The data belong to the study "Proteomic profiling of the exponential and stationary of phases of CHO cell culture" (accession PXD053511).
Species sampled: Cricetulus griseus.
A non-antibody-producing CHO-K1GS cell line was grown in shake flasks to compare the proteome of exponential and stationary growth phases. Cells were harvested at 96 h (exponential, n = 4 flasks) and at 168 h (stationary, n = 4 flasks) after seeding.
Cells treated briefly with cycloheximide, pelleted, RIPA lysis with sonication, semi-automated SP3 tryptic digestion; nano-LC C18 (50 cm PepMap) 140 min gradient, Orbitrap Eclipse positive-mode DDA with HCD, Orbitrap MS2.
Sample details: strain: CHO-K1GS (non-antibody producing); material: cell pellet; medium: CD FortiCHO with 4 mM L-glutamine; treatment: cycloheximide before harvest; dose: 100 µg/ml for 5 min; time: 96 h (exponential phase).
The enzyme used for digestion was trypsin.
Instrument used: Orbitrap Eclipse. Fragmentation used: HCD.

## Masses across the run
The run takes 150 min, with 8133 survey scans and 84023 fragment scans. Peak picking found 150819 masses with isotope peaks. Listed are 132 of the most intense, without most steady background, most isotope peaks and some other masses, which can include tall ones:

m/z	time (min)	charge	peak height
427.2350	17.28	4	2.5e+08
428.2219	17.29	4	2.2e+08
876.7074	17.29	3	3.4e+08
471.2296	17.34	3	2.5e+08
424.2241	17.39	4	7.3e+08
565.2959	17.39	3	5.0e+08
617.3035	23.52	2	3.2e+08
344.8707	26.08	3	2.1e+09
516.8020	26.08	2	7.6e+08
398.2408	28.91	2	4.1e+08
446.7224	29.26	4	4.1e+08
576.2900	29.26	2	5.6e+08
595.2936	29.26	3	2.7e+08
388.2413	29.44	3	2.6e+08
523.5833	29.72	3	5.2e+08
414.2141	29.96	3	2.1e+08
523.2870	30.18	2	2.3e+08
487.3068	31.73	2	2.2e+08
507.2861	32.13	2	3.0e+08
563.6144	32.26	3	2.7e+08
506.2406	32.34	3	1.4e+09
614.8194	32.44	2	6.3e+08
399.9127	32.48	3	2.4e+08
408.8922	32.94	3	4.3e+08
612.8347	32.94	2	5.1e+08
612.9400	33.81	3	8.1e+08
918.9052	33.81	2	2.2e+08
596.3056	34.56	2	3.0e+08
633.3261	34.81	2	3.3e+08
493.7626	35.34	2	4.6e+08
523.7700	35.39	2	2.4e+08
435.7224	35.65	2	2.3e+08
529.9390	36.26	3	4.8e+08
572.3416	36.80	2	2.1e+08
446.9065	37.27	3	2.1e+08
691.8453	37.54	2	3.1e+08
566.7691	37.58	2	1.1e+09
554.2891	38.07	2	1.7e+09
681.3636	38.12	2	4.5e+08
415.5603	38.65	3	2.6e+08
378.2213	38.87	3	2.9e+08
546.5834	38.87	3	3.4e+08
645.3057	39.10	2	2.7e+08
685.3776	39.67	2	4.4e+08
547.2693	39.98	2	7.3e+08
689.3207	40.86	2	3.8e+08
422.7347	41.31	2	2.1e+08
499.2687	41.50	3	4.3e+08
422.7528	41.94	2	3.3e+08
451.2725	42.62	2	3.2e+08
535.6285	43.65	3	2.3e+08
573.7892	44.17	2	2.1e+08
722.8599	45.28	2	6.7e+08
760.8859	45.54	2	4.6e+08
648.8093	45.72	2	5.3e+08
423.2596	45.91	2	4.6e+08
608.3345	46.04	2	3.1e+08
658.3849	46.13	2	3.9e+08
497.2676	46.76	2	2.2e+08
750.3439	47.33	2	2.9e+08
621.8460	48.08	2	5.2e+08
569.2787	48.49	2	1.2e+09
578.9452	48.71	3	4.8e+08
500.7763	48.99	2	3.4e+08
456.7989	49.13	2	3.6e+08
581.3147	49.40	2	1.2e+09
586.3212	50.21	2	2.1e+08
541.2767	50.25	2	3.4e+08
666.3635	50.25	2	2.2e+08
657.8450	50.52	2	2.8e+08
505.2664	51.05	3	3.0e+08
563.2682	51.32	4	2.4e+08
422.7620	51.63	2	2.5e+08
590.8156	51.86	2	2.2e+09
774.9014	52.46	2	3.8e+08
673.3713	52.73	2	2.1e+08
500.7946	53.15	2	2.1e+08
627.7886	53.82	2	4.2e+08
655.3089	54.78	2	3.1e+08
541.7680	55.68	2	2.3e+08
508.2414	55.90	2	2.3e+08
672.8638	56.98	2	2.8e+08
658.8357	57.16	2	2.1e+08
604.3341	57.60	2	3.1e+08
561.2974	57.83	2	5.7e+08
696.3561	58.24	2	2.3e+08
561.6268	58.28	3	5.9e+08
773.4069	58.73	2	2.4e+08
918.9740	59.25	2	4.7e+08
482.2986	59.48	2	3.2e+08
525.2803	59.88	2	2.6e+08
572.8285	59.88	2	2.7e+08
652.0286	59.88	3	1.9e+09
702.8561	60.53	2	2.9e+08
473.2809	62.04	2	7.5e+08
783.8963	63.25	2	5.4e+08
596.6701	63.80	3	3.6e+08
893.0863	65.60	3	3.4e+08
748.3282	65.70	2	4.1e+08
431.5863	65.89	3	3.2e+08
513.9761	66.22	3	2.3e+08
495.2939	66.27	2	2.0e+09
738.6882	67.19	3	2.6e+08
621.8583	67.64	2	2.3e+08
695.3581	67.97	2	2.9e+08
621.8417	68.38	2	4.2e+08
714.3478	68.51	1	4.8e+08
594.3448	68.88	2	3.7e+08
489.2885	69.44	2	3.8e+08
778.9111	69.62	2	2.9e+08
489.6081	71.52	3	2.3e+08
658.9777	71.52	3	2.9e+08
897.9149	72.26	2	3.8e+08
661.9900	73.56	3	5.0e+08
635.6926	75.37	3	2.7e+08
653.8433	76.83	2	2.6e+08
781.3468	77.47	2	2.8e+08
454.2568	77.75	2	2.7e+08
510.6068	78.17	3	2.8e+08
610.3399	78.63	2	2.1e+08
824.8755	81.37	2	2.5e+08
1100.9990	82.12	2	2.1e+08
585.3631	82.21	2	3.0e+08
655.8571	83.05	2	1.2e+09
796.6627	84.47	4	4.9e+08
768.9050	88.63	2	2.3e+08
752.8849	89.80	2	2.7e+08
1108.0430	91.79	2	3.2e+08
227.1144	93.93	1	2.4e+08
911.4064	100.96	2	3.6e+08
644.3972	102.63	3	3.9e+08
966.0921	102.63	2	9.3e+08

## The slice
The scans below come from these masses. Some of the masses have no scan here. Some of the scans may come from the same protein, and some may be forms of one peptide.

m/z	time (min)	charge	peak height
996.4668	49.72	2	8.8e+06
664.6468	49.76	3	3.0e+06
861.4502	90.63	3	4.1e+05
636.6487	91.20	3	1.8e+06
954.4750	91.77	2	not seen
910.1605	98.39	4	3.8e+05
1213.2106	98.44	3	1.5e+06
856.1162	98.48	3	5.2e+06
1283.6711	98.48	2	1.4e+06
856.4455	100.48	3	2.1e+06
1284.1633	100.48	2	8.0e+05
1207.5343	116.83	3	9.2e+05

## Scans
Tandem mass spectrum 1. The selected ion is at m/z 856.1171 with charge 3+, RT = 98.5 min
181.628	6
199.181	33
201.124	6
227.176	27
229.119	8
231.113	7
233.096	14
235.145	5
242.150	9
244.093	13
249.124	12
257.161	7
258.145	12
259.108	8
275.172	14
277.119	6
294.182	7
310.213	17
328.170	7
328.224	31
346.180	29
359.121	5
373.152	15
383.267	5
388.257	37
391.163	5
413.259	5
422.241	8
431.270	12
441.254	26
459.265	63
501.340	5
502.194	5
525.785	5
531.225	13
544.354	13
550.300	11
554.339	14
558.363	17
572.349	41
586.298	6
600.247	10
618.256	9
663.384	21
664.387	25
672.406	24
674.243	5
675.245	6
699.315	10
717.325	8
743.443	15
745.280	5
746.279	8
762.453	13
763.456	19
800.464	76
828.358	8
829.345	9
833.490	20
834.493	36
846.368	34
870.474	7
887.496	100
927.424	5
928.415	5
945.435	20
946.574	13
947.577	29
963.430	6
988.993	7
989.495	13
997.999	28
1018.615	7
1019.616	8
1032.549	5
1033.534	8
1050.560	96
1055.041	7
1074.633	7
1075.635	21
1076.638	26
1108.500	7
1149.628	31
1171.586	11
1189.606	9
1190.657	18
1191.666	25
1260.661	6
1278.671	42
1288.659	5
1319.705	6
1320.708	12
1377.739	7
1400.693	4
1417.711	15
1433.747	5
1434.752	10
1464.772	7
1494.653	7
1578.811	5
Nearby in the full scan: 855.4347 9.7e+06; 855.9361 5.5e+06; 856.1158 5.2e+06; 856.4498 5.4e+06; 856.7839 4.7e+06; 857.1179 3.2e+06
Best candidate: IITMLPTSMNSVEVYSGANGILQK - high
Identified fragments: 199.18 is a2; 201.12 is internal VE-CO; 227.18 is b2; 229.12 is internal VE; 233.10 is internal TM; 242.15 is internal LQ; 257.16 is y2-H2O; 258.15 is y2-NH3; 275.17 is y2; 310.21 is b3-H2O; 328.17 is internal ITM-H2O; 328.22 is b3; 346.18 is internal ITM; 388.26 is y3; 431.27 is a4; 441.25 is b4-H2O; 459.27 is b4; 501.34 is y4; 525.79 is y10^2+; 531.23 is internal PTSMN; 544.35 is a5; 554.34 is b5-H2O; 558.36 is y5; 572.35 is b5; 618.26 is internal PTSMNS; 672.41 is y6; 743.44 is y7; 800.46 is y8; 870.47 is y9-NH3; 887.50 is y9; 988.99 is y19-H2O^2+; 989.50 is y19-H2O^2+ isotope; 998.00 is y19^2+; 1032.55 is y10-H2O; 1033.53 is y10-NH3; 1050.56 is y10; 1149.63 is y11; 1171.59 is b11-H2O; 1189.61 is b11; 1260.66 is y12-H2O; 1278.67 is y12; 1288.66 is b12; 1377.74 is y13; 1400.69 is b13-NH3; 1417.71 is b13; 1464.77 is y14; 1578.81 is y15
Looks chimeric with: EFNEDGALAVLQQFK, charge 2, m/z 854.93; its peaks: 277.12 is b2; 294.18 is y2; 391.16 is b3; 422.24 is y3; 550.30 is y4; 663.38 is y5; 762.45 is y6; 833.49 is y7; 946.57 is y8; 1074.63 is y10

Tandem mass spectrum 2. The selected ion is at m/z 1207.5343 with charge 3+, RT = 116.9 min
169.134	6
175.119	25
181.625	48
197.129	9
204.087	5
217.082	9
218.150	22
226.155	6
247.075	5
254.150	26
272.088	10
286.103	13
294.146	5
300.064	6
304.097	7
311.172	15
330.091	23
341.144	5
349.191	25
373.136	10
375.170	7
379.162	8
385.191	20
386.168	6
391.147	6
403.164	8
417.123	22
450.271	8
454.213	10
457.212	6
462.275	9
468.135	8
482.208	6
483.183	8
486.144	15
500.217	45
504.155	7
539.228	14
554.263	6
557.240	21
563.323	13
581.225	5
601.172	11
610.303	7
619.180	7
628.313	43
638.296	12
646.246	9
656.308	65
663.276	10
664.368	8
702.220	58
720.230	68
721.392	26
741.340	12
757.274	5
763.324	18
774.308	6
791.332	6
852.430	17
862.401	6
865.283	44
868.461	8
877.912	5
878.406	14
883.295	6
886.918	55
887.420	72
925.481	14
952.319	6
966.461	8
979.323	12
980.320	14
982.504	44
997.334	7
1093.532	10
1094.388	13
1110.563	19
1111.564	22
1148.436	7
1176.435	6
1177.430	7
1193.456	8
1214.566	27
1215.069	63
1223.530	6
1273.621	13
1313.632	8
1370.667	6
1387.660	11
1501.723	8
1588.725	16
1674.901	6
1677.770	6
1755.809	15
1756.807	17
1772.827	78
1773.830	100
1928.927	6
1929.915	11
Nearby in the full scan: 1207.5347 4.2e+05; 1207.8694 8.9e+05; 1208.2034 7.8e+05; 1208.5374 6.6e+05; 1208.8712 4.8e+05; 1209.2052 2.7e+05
Best candidate: C(pyrocam)WSSDTYNPVPGVMDGVPSSNNYQGGFGTTLMAK - medium
Identified fragments: 169.13 is internal PV-CO; 197.13 is internal PV; 217.08 is internal DT; 218.15 is y2; 247.08 is internal MD; 254.15 is internal VPG; 304.10 is internal MDG; 311.17 is internal NPV; 330.09 is b2; 349.19 is y3; 379.16 is internal TYN; 385.19 is internal PGVM; 386.17 is internal PSSN; 391.15 is internal SSDT; 403.16 is internal GVMD; 417.12 is b3; 450.27 is internal PVPGV; 462.28 is y4; 486.14 is b4-H2O; 500.22 is internal PGVMD; 504.16 is b4; 557.24 is internal PGVMDG; 563.32 is y5; 601.17 is b5-H2O; 619.18 is b5; 628.31 is y12-H2O^2+; 663.28 is internal PSSNNY; 664.37 is y6; 702.22 is b6-H2O; 720.23 is b6; 721.39 is y7; 865.28 is b7-H2O; 868.46 is y8; 877.91 is y17-H2O^2+; 878.41 is y17-NH3^2+; 883.30 is b7; 886.92 is y17^2+; 887.42 is y17^2+ isotope; 925.48 is y9; 979.32 is b8-H2O; 980.32 is b8-H2O isotope; 982.50 is y10; 997.33 is b8; 1093.53 is y11-NH3; 1094.39 is b9; 1110.56 is y11; 1111.56 is y11 isotope; 1176.44 is b10-NH3; 1177.43 is b10-NH3 isotope; 1193.46 is b10; 1214.57 is y24^2+; 1215.07 is y24^2+ isotope; 1273.62 is y12; 1387.66 is y13; 1501.72 is y14; 1755.81 is y17-NH3; 1756.81 is y17-NH3 isotope; 1772.83 is y17; 1773.83 is y17 isotope; 1928.93 is y19; 1929.92 is y19 isotope

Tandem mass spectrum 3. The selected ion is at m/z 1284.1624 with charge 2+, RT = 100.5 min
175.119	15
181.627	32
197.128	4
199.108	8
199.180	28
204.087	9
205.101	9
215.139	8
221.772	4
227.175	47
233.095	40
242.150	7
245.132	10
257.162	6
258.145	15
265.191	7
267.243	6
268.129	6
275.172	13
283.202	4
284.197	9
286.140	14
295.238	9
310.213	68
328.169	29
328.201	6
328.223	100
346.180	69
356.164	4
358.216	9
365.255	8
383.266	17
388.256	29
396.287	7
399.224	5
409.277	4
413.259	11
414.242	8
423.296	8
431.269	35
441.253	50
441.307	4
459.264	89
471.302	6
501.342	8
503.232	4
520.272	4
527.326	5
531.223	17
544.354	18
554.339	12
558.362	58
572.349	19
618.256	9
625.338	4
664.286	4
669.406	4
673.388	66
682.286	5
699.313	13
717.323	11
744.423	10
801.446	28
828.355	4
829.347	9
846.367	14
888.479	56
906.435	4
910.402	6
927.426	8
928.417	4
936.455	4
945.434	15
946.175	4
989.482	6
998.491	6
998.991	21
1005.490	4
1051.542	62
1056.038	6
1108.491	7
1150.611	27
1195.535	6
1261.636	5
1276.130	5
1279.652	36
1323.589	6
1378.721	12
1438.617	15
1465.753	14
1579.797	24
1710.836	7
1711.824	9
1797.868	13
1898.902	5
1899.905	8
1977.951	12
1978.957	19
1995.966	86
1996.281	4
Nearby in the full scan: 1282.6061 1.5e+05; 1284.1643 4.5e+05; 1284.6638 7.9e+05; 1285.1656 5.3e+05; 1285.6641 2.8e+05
Compared with scan 1, this peptide measures about 0.98 Da heavier. Shared peaks include scan 1's b2, b3, b4, b5, y2, y3, y4 and y5. Moved by the same mass: scan 1's y6 to 673.39, y7 to 744.42, y8 to 801.45, y9 to 888.48, y10 to 1051.54.
Best candidate: IITMLPTSMNSVEVYSGAN(deam)GILQK - high
Identified fragments: 197.13 is internal IT-H2O; 199.11 is internal PT; 199.18 is a2; 205.10 is internal TM-CO; 215.14 is internal IT; 227.18 is b2; 233.10 is internal TM; 242.15 is internal LQ; 245.13 is internal ML; 257.16 is y2-H2O; 258.15 is y2-NH3; 268.13 is internal PTS-H2O; 275.17 is y2; 284.20 is internal GIL; 286.14 is internal PTS; 310.21 is b3-H2O; 328.17 is internal ITM-H2O; 328.22 is b3; 346.18 is internal ITM; 388.26 is y3; 399.22 is internal LPTS; 431.27 is a4; 441.25 is b4-H2O; 459.26 is b4; 501.34 is y4; 531.22 is internal PTSMN; 544.35 is a5; 554.34 is b5-H2O; 558.36 is y5; 572.35 is b5; 618.26 is internal PTSMNS; 669.41 is b6; 673.39 is y6; 744.42 is y7; 801.45 is y8; 888.48 is y9; 989.48 is y19-H2O^2+; 998.49 is y19^2+; 1051.54 is y10; 1150.61 is y11; 1261.64 is y12-H2O; 1279.65 is y12; 1378.72 is y13; 1465.75 is y14; 1579.80 is y15; 1710.84 is y16; 1797.87 is y17; 1898.90 is y18; 1899.91 is y18 isotope; 1977.95 is y19-H2O; 1978.96 is y19-NH3; 1995.97 is y19

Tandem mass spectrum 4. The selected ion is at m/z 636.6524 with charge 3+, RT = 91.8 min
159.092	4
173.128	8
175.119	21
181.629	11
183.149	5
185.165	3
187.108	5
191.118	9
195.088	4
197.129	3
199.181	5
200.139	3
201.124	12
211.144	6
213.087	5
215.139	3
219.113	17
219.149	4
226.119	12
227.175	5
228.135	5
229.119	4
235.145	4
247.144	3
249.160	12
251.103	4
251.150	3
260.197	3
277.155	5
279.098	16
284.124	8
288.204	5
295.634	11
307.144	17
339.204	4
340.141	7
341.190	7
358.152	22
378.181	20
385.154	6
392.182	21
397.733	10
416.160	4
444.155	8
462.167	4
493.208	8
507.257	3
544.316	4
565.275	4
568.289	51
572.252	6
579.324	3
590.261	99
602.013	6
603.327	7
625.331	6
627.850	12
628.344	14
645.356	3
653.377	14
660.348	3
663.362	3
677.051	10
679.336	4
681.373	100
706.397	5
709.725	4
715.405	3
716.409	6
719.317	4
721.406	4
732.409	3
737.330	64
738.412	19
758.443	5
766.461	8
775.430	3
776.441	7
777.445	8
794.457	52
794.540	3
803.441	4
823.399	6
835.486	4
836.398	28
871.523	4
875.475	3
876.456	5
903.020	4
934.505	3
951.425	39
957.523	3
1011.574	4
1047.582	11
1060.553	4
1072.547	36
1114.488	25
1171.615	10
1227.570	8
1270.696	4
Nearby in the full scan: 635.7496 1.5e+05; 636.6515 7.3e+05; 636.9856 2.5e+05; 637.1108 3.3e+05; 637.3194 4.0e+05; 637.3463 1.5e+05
Best candidate: HGYPLILYDVFPDAC(cam)K - high
Identified fragments: 183.15 is internal PL-CO; 195.09 is b2; 199.18 is internal LI-CO; 211.14 is internal PL; 213.09 is internal PD; 219.15 is internal VF-CO; 227.18 is internal LI; 247.14 is internal VF; 249.16 is internal LY-CO; 251.10 is internal YD-CO; 277.16 is internal LY; 279.10 is internal YD; 284.12 is internal PDA; 295.63 is y5^2+; 307.14 is y2; 340.14 is b3-H2O; 341.19 is b6^2+; 358.15 is b3; 378.18 is y3; 392.18 is internal LYD; 397.73 is b7^2+; 444.16 is internal PDAC(cam); 493.21 is y4; 568.29 is b5; 572.25 is y5-H2O; 590.26 is y5; 653.38 is a6; 663.36 is b6-H2O; 681.37 is b6; 715.41 is internal PLILYD; 719.32 is y6-H2O; 737.33 is y6; 766.46 is a7; 776.44 is b7-H2O; 794.46 is b7; 836.40 is y7; 951.43 is y8; 957.52 is b8; 1072.55 is b9; 1114.49 is y9; 1171.62 is b10; 1227.57 is y10

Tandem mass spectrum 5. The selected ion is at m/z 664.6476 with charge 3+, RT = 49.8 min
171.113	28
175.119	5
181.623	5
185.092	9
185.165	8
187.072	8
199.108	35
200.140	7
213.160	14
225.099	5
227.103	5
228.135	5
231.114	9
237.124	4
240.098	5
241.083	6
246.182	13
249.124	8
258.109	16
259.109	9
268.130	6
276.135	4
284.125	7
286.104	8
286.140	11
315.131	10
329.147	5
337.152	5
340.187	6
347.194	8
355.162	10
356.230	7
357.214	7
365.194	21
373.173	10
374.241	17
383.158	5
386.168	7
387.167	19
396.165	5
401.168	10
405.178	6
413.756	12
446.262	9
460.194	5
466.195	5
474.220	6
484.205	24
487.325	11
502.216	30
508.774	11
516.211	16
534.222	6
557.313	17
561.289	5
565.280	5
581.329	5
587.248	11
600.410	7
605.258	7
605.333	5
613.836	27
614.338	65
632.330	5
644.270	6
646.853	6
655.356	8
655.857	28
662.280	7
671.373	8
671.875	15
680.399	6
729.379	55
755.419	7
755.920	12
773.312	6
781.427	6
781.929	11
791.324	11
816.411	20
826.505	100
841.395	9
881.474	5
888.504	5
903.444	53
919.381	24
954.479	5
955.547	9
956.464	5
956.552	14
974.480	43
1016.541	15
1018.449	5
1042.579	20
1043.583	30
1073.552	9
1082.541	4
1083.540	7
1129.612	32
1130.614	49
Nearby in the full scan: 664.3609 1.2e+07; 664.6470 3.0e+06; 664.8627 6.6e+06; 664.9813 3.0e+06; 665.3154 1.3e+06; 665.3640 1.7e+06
Best candidate: EFQEAGEQVASSPADVAEK - high
Identified fragments: 240.10 is internal EAG-H2O; 249.12 is a2; 258.11 is internal EAG; 259.11 is b2-H2O; 284.13 is internal PAD; 315.13 is internal GEQ; 329.15 is internal QEA; 347.19 is y3; 365.19 is y7^2+; 386.17 is internal QEAG; 387.17 is b3-H2O; 405.18 is b3; 446.26 is y4; 516.21 is b4-H2O; 534.22 is b4; 561.29 is y5; 587.25 is b5-H2O; 605.26 is b5; 632.33 is y6; 644.27 is b6-H2O; 662.28 is b6; 729.38 is y7; 773.31 is b7-H2O; 791.32 is b7; 816.41 is y8; 903.44 is y9; 919.38 is b8; 956.46 is y10-H2O; 974.48 is y10; 1018.45 is b9; 1073.55 is y11
Looks chimeric with: TPSSEPELIQVK, charge 2, m/z 664.36; its peaks: 199.11 is b2; 246.18 is y2; 286.14 is b3; 373.17 is b4; 374.24 is y3; 487.33 is y4; 502.22 is b5; 600.41 is y5; 826.51 is y7; 841.40 is b8; 954.48 is b9; 955.55 is y8; 1042.58 is y9; 1082.54 is b10; 1129.61 is y10

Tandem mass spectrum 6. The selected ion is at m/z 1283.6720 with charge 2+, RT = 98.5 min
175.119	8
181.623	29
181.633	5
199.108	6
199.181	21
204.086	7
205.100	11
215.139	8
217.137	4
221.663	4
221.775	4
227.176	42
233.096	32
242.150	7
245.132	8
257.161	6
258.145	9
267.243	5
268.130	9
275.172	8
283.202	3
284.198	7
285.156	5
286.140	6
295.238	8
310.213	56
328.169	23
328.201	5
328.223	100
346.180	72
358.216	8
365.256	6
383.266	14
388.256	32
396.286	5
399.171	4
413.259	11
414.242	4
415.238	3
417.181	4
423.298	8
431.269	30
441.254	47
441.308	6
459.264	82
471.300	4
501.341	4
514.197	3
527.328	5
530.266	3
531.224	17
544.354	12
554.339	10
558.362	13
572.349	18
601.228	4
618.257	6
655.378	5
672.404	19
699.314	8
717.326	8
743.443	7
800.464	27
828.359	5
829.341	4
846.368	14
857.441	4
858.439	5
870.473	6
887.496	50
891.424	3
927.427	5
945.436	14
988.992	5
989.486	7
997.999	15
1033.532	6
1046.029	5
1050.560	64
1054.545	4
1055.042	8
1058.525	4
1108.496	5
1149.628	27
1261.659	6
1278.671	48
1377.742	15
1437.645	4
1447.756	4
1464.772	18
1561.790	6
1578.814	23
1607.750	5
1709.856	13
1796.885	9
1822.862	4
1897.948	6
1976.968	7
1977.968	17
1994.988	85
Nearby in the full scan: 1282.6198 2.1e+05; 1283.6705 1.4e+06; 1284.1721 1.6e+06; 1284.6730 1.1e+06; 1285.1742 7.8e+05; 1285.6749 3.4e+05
Same neutral mass as scan 1, in a different charge state and at about the same time. Shared peaks include that scan's y9, y10, y11, y12, y13, y14, y15 and y19^2+.
Best candidate: IITMLPTSMNSVEVYSGANGILQK - high
Identified fragments: 199.11 is internal PT; 199.18 is a2; 205.10 is internal TM-CO; 215.14 is internal IT; 217.14 is internal ML-CO; 227.18 is b2; 233.10 is internal TM; 242.15 is internal LQ; 245.13 is internal ML; 257.16 is y2-H2O; 258.15 is y2-NH3; 268.13 is internal PTS-H2O; 275.17 is y2; 284.20 is internal GIL; 285.16 is internal NGI; 286.14 is internal PTS; 310.21 is b3-H2O; 328.17 is internal ITM-H2O; 328.22 is b3; 346.18 is internal ITM; 388.26 is y3; 417.18 is internal PTSM; 431.27 is a4; 441.25 is b4-H2O; 459.26 is b4; 501.34 is y4; 531.22 is internal PTSMN; 544.35 is a5; 554.34 is b5-H2O; 558.36 is y5; 572.35 is b5; 618.26 is internal PTSMNS; 655.38 is y6-NH3; 672.40 is y6; 743.44 is y7; 800.46 is y8; 870.47 is y9-NH3; 887.50 is y9; 988.99 is y19-H2O^2+; 989.49 is y19-NH3^2+; 998.00 is y19^2+; 1033.53 is y10-NH3; 1046.03 is y20-NH3^2+; 1050.56 is y10; 1054.55 is y20^2+; 1055.04 is y20^2+ isotope; 1149.63 is y11; 1278.67 is y12; 1377.74 is y13; 1447.76 is y14-NH3; 1464.77 is y14; 1561.79 is y15-NH3; 1578.81 is y15; 1709.86 is y16; 1796.89 is y17; 1897.95 is y18; 1976.97 is y19-H2O; 1977.97 is y19-NH3; 1994.99 is y19

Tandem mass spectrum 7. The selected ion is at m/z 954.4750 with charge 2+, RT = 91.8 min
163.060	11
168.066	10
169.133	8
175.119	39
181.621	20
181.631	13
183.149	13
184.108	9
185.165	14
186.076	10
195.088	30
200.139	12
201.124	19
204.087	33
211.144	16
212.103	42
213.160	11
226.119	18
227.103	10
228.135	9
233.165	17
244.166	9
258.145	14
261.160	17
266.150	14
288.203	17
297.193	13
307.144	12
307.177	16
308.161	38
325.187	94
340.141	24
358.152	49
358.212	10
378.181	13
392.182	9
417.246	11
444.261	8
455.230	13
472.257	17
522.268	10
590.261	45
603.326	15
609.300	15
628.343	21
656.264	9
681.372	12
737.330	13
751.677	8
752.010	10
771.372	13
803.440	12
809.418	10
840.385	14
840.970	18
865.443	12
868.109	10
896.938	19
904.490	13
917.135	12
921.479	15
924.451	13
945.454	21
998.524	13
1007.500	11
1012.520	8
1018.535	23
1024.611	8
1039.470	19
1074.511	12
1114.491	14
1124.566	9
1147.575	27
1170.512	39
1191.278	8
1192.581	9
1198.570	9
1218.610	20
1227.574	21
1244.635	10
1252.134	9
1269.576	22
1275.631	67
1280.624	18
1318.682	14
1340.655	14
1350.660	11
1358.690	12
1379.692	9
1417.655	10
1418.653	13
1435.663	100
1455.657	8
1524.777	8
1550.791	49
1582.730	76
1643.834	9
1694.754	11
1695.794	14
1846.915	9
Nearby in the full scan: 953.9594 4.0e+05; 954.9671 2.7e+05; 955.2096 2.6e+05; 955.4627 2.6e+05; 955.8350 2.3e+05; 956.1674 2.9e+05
The same neutral mass as scan 4, in a different charge state and at about the same time. The peaks in common include that scan's b3, b6, y2, y3, y5, y6, y9 and y10.
Best candidate: HGYPLILYDVFPDAC(cam)K - high
Identified fragments: 195.09 is b2; 307.14 is y2; 340.14 is b3-H2O; 358.15 is b3; 378.18 is y3; 590.26 is y5; 681.37 is b6; 737.33 is y6; 1114.49 is y9; 1227.57 is y10; 1318.68 is b11; 1340.66 is y11; 1550.79 is y13
Looks chimeric with: NPLFC(cam)GAENTSLWELR, charge 2, m/z 953.96; its peaks: 175.12 is y1; 212.10 is b2; 288.20 is y2; 325.19 is b3; 417.25 is y3; 472.26 is b4; 603.33 is y4; 803.44 is y6; 904.49 is y7; 1018.54 is y8; 1147.58 is y9; 1218.61 is y10; 1275.63 is y11; 1435.66 is y12; 1582.73 is y13

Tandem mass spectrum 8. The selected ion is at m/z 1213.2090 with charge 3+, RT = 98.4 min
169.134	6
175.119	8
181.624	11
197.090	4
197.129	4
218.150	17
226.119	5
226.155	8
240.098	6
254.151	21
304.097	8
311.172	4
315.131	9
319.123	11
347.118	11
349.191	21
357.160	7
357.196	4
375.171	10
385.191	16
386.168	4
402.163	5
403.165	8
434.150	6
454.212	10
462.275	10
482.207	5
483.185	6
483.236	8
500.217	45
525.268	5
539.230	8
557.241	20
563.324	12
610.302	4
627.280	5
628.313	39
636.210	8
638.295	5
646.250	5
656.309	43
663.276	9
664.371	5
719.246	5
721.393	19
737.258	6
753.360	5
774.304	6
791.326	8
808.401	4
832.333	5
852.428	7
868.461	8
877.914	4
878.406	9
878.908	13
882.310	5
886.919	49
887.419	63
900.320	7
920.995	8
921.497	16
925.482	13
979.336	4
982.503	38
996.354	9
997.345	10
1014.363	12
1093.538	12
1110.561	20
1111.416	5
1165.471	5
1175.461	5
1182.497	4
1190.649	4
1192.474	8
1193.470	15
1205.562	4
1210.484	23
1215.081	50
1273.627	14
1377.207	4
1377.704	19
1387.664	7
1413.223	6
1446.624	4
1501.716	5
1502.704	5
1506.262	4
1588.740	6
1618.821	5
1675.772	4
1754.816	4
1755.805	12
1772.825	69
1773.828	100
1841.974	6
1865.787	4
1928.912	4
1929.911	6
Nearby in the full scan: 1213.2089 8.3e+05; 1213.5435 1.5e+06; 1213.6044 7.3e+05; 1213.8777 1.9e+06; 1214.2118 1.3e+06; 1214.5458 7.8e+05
Best candidate: C(cam)WSSDTYNPVPGVMDGVPSSNNYQGGFGTTLMAK - high
Identified fragments: 169.13 is internal PV-CO; 197.13 is internal PV; 218.15 is y2; 254.15 is internal VPG; 304.10 is internal MDG; 311.17 is internal NPV; 319.12 is a2; 347.12 is b2; 349.19 is y3; 385.19 is internal PGVM; 386.17 is internal PSSN; 403.17 is internal GVMD; 434.15 is b3; 462.28 is y4; 500.22 is internal PGVMD; 557.24 is internal PGVMDG; 563.32 is y5; 628.31 is y12-H2O^2+; 636.21 is b5; 663.28 is internal PSSNNY; 664.37 is y6; 719.25 is b6-H2O; 721.39 is y7; 737.26 is b6; 868.46 is y8; 877.91 is y17-H2O^2+; 878.41 is y17-NH3^2+; 878.91 is y17-NH3^2+ isotope; 882.31 is b7-H2O; 886.92 is y17^2+; 887.42 is y17^2+ isotope; 900.32 is b7; 925.48 is y9; 982.50 is y10; 996.35 is b8-H2O; 997.35 is b8-NH3; 1014.36 is b8; 1093.54 is y11-NH3; 1110.56 is y11; 1111.42 is b9; 1182.50 is a10; 1192.47 is b10-H2O; 1205.56 is y24-H2O^2+; 1210.48 is b10; 1273.63 is y12; 1387.66 is y13; 1501.72 is y14; 1588.74 is y15; 1675.77 is y16; 1754.82 is y17-H2O; 1755.81 is y17-NH3; 1772.83 is y17; 1773.83 is y17 isotope; 1865.79 is b17; 1928.91 is y19; 1929.91 is y19 isotope

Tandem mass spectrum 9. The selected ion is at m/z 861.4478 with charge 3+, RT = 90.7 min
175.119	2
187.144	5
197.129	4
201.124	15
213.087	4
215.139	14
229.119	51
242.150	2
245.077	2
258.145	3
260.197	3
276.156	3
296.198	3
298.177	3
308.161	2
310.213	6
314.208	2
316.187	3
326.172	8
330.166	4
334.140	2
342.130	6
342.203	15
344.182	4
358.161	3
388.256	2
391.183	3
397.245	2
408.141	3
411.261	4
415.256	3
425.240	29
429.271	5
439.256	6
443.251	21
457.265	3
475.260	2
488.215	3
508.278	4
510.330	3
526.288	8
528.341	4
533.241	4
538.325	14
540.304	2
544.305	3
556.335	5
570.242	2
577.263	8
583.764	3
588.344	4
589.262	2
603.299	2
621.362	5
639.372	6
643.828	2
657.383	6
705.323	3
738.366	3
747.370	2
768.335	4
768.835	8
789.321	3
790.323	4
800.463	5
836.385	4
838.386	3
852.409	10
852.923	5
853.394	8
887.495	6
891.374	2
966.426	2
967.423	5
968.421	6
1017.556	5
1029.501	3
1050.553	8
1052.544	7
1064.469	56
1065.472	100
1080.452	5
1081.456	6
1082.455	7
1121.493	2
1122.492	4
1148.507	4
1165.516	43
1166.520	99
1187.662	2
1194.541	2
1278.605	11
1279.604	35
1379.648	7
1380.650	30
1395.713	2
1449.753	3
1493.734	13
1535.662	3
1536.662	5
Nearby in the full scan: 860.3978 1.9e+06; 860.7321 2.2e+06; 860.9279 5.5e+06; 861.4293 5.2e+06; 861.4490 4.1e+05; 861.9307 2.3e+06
Compared with scan 1, this peptide measures about 15.99 Da heavier. The peaks in common include scan 1's y3, y8, y9 and y10. Moved by the same mass: that scan's b4 to 475.26, b5 to 588.34.
Best candidate: IITM(ox)LPTSMNSVEVYSGANGILQK - fairly high
Identified fragments: 258.15 is y2-NH3; 310.21 is b3-H2O; 388.26 is y3; 411.26 is b4-CH4SO; 475.26 is b4; 588.34 is b5; 800.46 is y8; 887.50 is y9; 1050.55 is y10
Looks chimeric with: VELTITPDFQWDEK, charge 2, m/z 860.93; its peaks: 229.12 is b2; 276.16 is y2; 342.20 is b3; 391.18 is y3; 443.25 is b4; 556.34 is b5; 577.26 is y4; 657.38 is b6; 705.32 is y5; 967.42 is y7; 1064.47 is y8; 1165.52 is y9; 1278.61 is y10; 1379.65 is y11

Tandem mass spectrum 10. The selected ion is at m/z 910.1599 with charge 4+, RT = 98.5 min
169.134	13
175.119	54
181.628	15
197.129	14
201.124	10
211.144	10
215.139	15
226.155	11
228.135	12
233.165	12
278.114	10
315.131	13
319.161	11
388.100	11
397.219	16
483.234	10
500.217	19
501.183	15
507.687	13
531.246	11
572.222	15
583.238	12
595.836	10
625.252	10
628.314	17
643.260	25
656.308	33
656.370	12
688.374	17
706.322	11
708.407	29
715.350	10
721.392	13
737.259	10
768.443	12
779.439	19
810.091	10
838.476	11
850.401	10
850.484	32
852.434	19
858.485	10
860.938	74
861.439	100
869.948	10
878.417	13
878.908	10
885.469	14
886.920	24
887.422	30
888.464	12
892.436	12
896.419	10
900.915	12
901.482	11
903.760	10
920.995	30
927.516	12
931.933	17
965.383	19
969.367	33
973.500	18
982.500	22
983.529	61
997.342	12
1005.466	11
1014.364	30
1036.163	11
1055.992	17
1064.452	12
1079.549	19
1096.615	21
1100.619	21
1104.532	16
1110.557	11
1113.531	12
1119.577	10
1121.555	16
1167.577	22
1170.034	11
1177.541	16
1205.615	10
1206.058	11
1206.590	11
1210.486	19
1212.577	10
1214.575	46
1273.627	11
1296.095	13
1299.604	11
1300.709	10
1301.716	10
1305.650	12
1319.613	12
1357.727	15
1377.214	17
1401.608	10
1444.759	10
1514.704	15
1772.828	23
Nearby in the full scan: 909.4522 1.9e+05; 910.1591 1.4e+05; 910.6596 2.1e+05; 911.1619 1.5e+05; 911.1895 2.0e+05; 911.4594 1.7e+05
Same neutral mass as scan 8, at another charge and at about the same time. Recurring here: that scan's b8, b10, y7, y10, y11, y12, y17 and y17^2+.
Best candidate: C(cam)WSSDTYNPVPGVMDGVPSSNNYQGGFGTTLMAK - low
Identified fragments: 201.12 is y2-NH3; 628.31 is y12-H2O^2+; 721.39 is y7; 737.26 is b6; 886.92 is y17^2+; 887.42 is y17^2+ isotope; 982.50 is y10; 997.34 is b8-NH3; 1014.36 is b8; 1110.56 is y11; 1206.06 is y24-NH3^2+; 1210.49 is b10; 1214.58 is y24^2+; 1273.63 is y12; 1772.83 is y17

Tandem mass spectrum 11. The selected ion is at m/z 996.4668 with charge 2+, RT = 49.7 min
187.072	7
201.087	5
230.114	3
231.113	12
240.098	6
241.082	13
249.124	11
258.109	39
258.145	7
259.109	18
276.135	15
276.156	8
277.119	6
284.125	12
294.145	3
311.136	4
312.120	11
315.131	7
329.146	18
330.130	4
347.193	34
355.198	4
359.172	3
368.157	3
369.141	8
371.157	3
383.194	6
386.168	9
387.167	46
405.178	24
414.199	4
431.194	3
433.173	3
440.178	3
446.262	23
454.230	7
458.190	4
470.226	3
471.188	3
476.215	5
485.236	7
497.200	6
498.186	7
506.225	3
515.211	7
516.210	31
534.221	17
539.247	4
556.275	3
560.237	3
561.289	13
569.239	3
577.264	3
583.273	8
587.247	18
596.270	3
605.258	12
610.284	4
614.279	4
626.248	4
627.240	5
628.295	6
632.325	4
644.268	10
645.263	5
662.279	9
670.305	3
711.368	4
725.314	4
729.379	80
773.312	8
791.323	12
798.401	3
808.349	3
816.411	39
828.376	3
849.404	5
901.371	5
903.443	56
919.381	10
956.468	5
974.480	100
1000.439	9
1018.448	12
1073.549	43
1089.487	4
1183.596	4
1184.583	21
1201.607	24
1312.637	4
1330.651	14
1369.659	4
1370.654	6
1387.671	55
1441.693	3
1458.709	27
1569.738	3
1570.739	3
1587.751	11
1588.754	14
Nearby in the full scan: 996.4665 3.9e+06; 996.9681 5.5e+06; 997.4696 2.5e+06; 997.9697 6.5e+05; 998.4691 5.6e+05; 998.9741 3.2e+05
Same neutral mass as scan 5, at another charge and at about the same time. Recurring here: that scan's y4, y5, y6, y7, y8, y9, y10 and y11.
Best candidate: EFQEAGEQVASSPADVAEK - high
Identified fragments: 187.07 is internal GE; 201.09 is internal EA; 230.11 is internal QE-CO; 240.10 is internal QE-H2O; 249.12 is a2; 258.11 is internal QE; 258.15 is y2-H2O; 259.11 is b2-H2O; 276.14 is internal FQ; 276.16 is y2; 277.12 is b2; 284.13 is internal PAD; 311.14 is internal QEA-H2O; 315.13 is internal GEQ; 329.15 is internal QEA; 347.19 is y3; 371.16 is internal SPAD; 383.19 is internal PADV; 386.17 is internal QEAG; 387.17 is b3-H2O; 405.18 is b3; 414.20 is internal GEQV; 446.26 is y4; 454.23 is internal PADVA; 476.22 is internal FQEA; 506.23 is a4; 516.21 is b4-H2O; 534.22 is b4; 561.29 is y5; 577.26 is a5; 583.27 is internal PADVAE; 587.25 is b5-H2O; 605.26 is b5; 632.33 is y6; 644.27 is b6-H2O; 662.28 is b6; 711.37 is y7-H2O; 729.38 is y7; 773.31 is b7-H2O; 791.32 is b7; 798.40 is y8-H2O; 816.41 is y8; 849.40 is y17-H2O^2+; 901.37 is b8-H2O; 903.44 is y9; 919.38 is b8; 956.47 is y10-H2O; 974.48 is y10; 1000.44 is b9-H2O; 1018.45 is b9; 1073.55 is y11; 1089.49 is b10; 1183.60 is y12-H2O; 1184.58 is y12-NH3; 1201.61 is y12; 1312.64 is y13-H2O; 1330.65 is y13; 1369.66 is y14-H2O; 1370.65 is y14-NH3; 1387.67 is y14; 1441.69 is y15-NH3; 1458.71 is y15; 1569.74 is y16-H2O; 1570.74 is y16-NH3; 1587.75 is y16; 1588.75 is y16 isotope

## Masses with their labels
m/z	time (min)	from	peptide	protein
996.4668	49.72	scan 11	EFQEAGEQVASSPADVAEK	Hibadh
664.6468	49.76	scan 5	EFQEAGEQVASSPADVAEK	Hibadh
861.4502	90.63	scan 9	IITM(ox)LPTSMNSVEVYSGANGILQK	Hibadh
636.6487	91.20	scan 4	HGYPLILYDVFPDAC(cam)K	Hibadh
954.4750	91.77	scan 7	HGYPLILYDVFPDAC(cam)K	Hibadh
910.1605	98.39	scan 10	C(cam)WSSDTYNPVPGVMDGVPSSNNYQGGFGTTLMAK (uncertain)	Hibadh, if the peptide is right
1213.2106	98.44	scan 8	C(cam)WSSDTYNPVPGVMDGVPSSNNYQGGFGTTLMAK	Hibadh
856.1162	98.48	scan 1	IITMLPTSMNSVEVYSGANGILQK	Hibadh
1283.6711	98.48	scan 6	IITMLPTSMNSVEVYSGANGILQK	Hibadh
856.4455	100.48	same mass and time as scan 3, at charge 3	IITMLPTSMNSVEVYSGAN(deam)GILQK	Hibadh
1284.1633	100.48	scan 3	IITMLPTSMNSVEVYSGAN(deam)GILQK	Hibadh
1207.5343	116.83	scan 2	C(pyrocam)WSSDTYNPVPGVMDGVPSSNNYQGGFGTTLMAK (uncertain)	Hibadh, if the peptide is right

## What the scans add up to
- Scans 1, 3, 4, 5, 6, 7, 8, 9 and 11: 4 peptides of 3-hydroxyisobutyrate dehydrogenase (Hibadh, A0A8C2QE64). These scans cover residues 60-94, 98-121 and 250-283 of its 335 residues. Scans 2 and 10 may belong here too.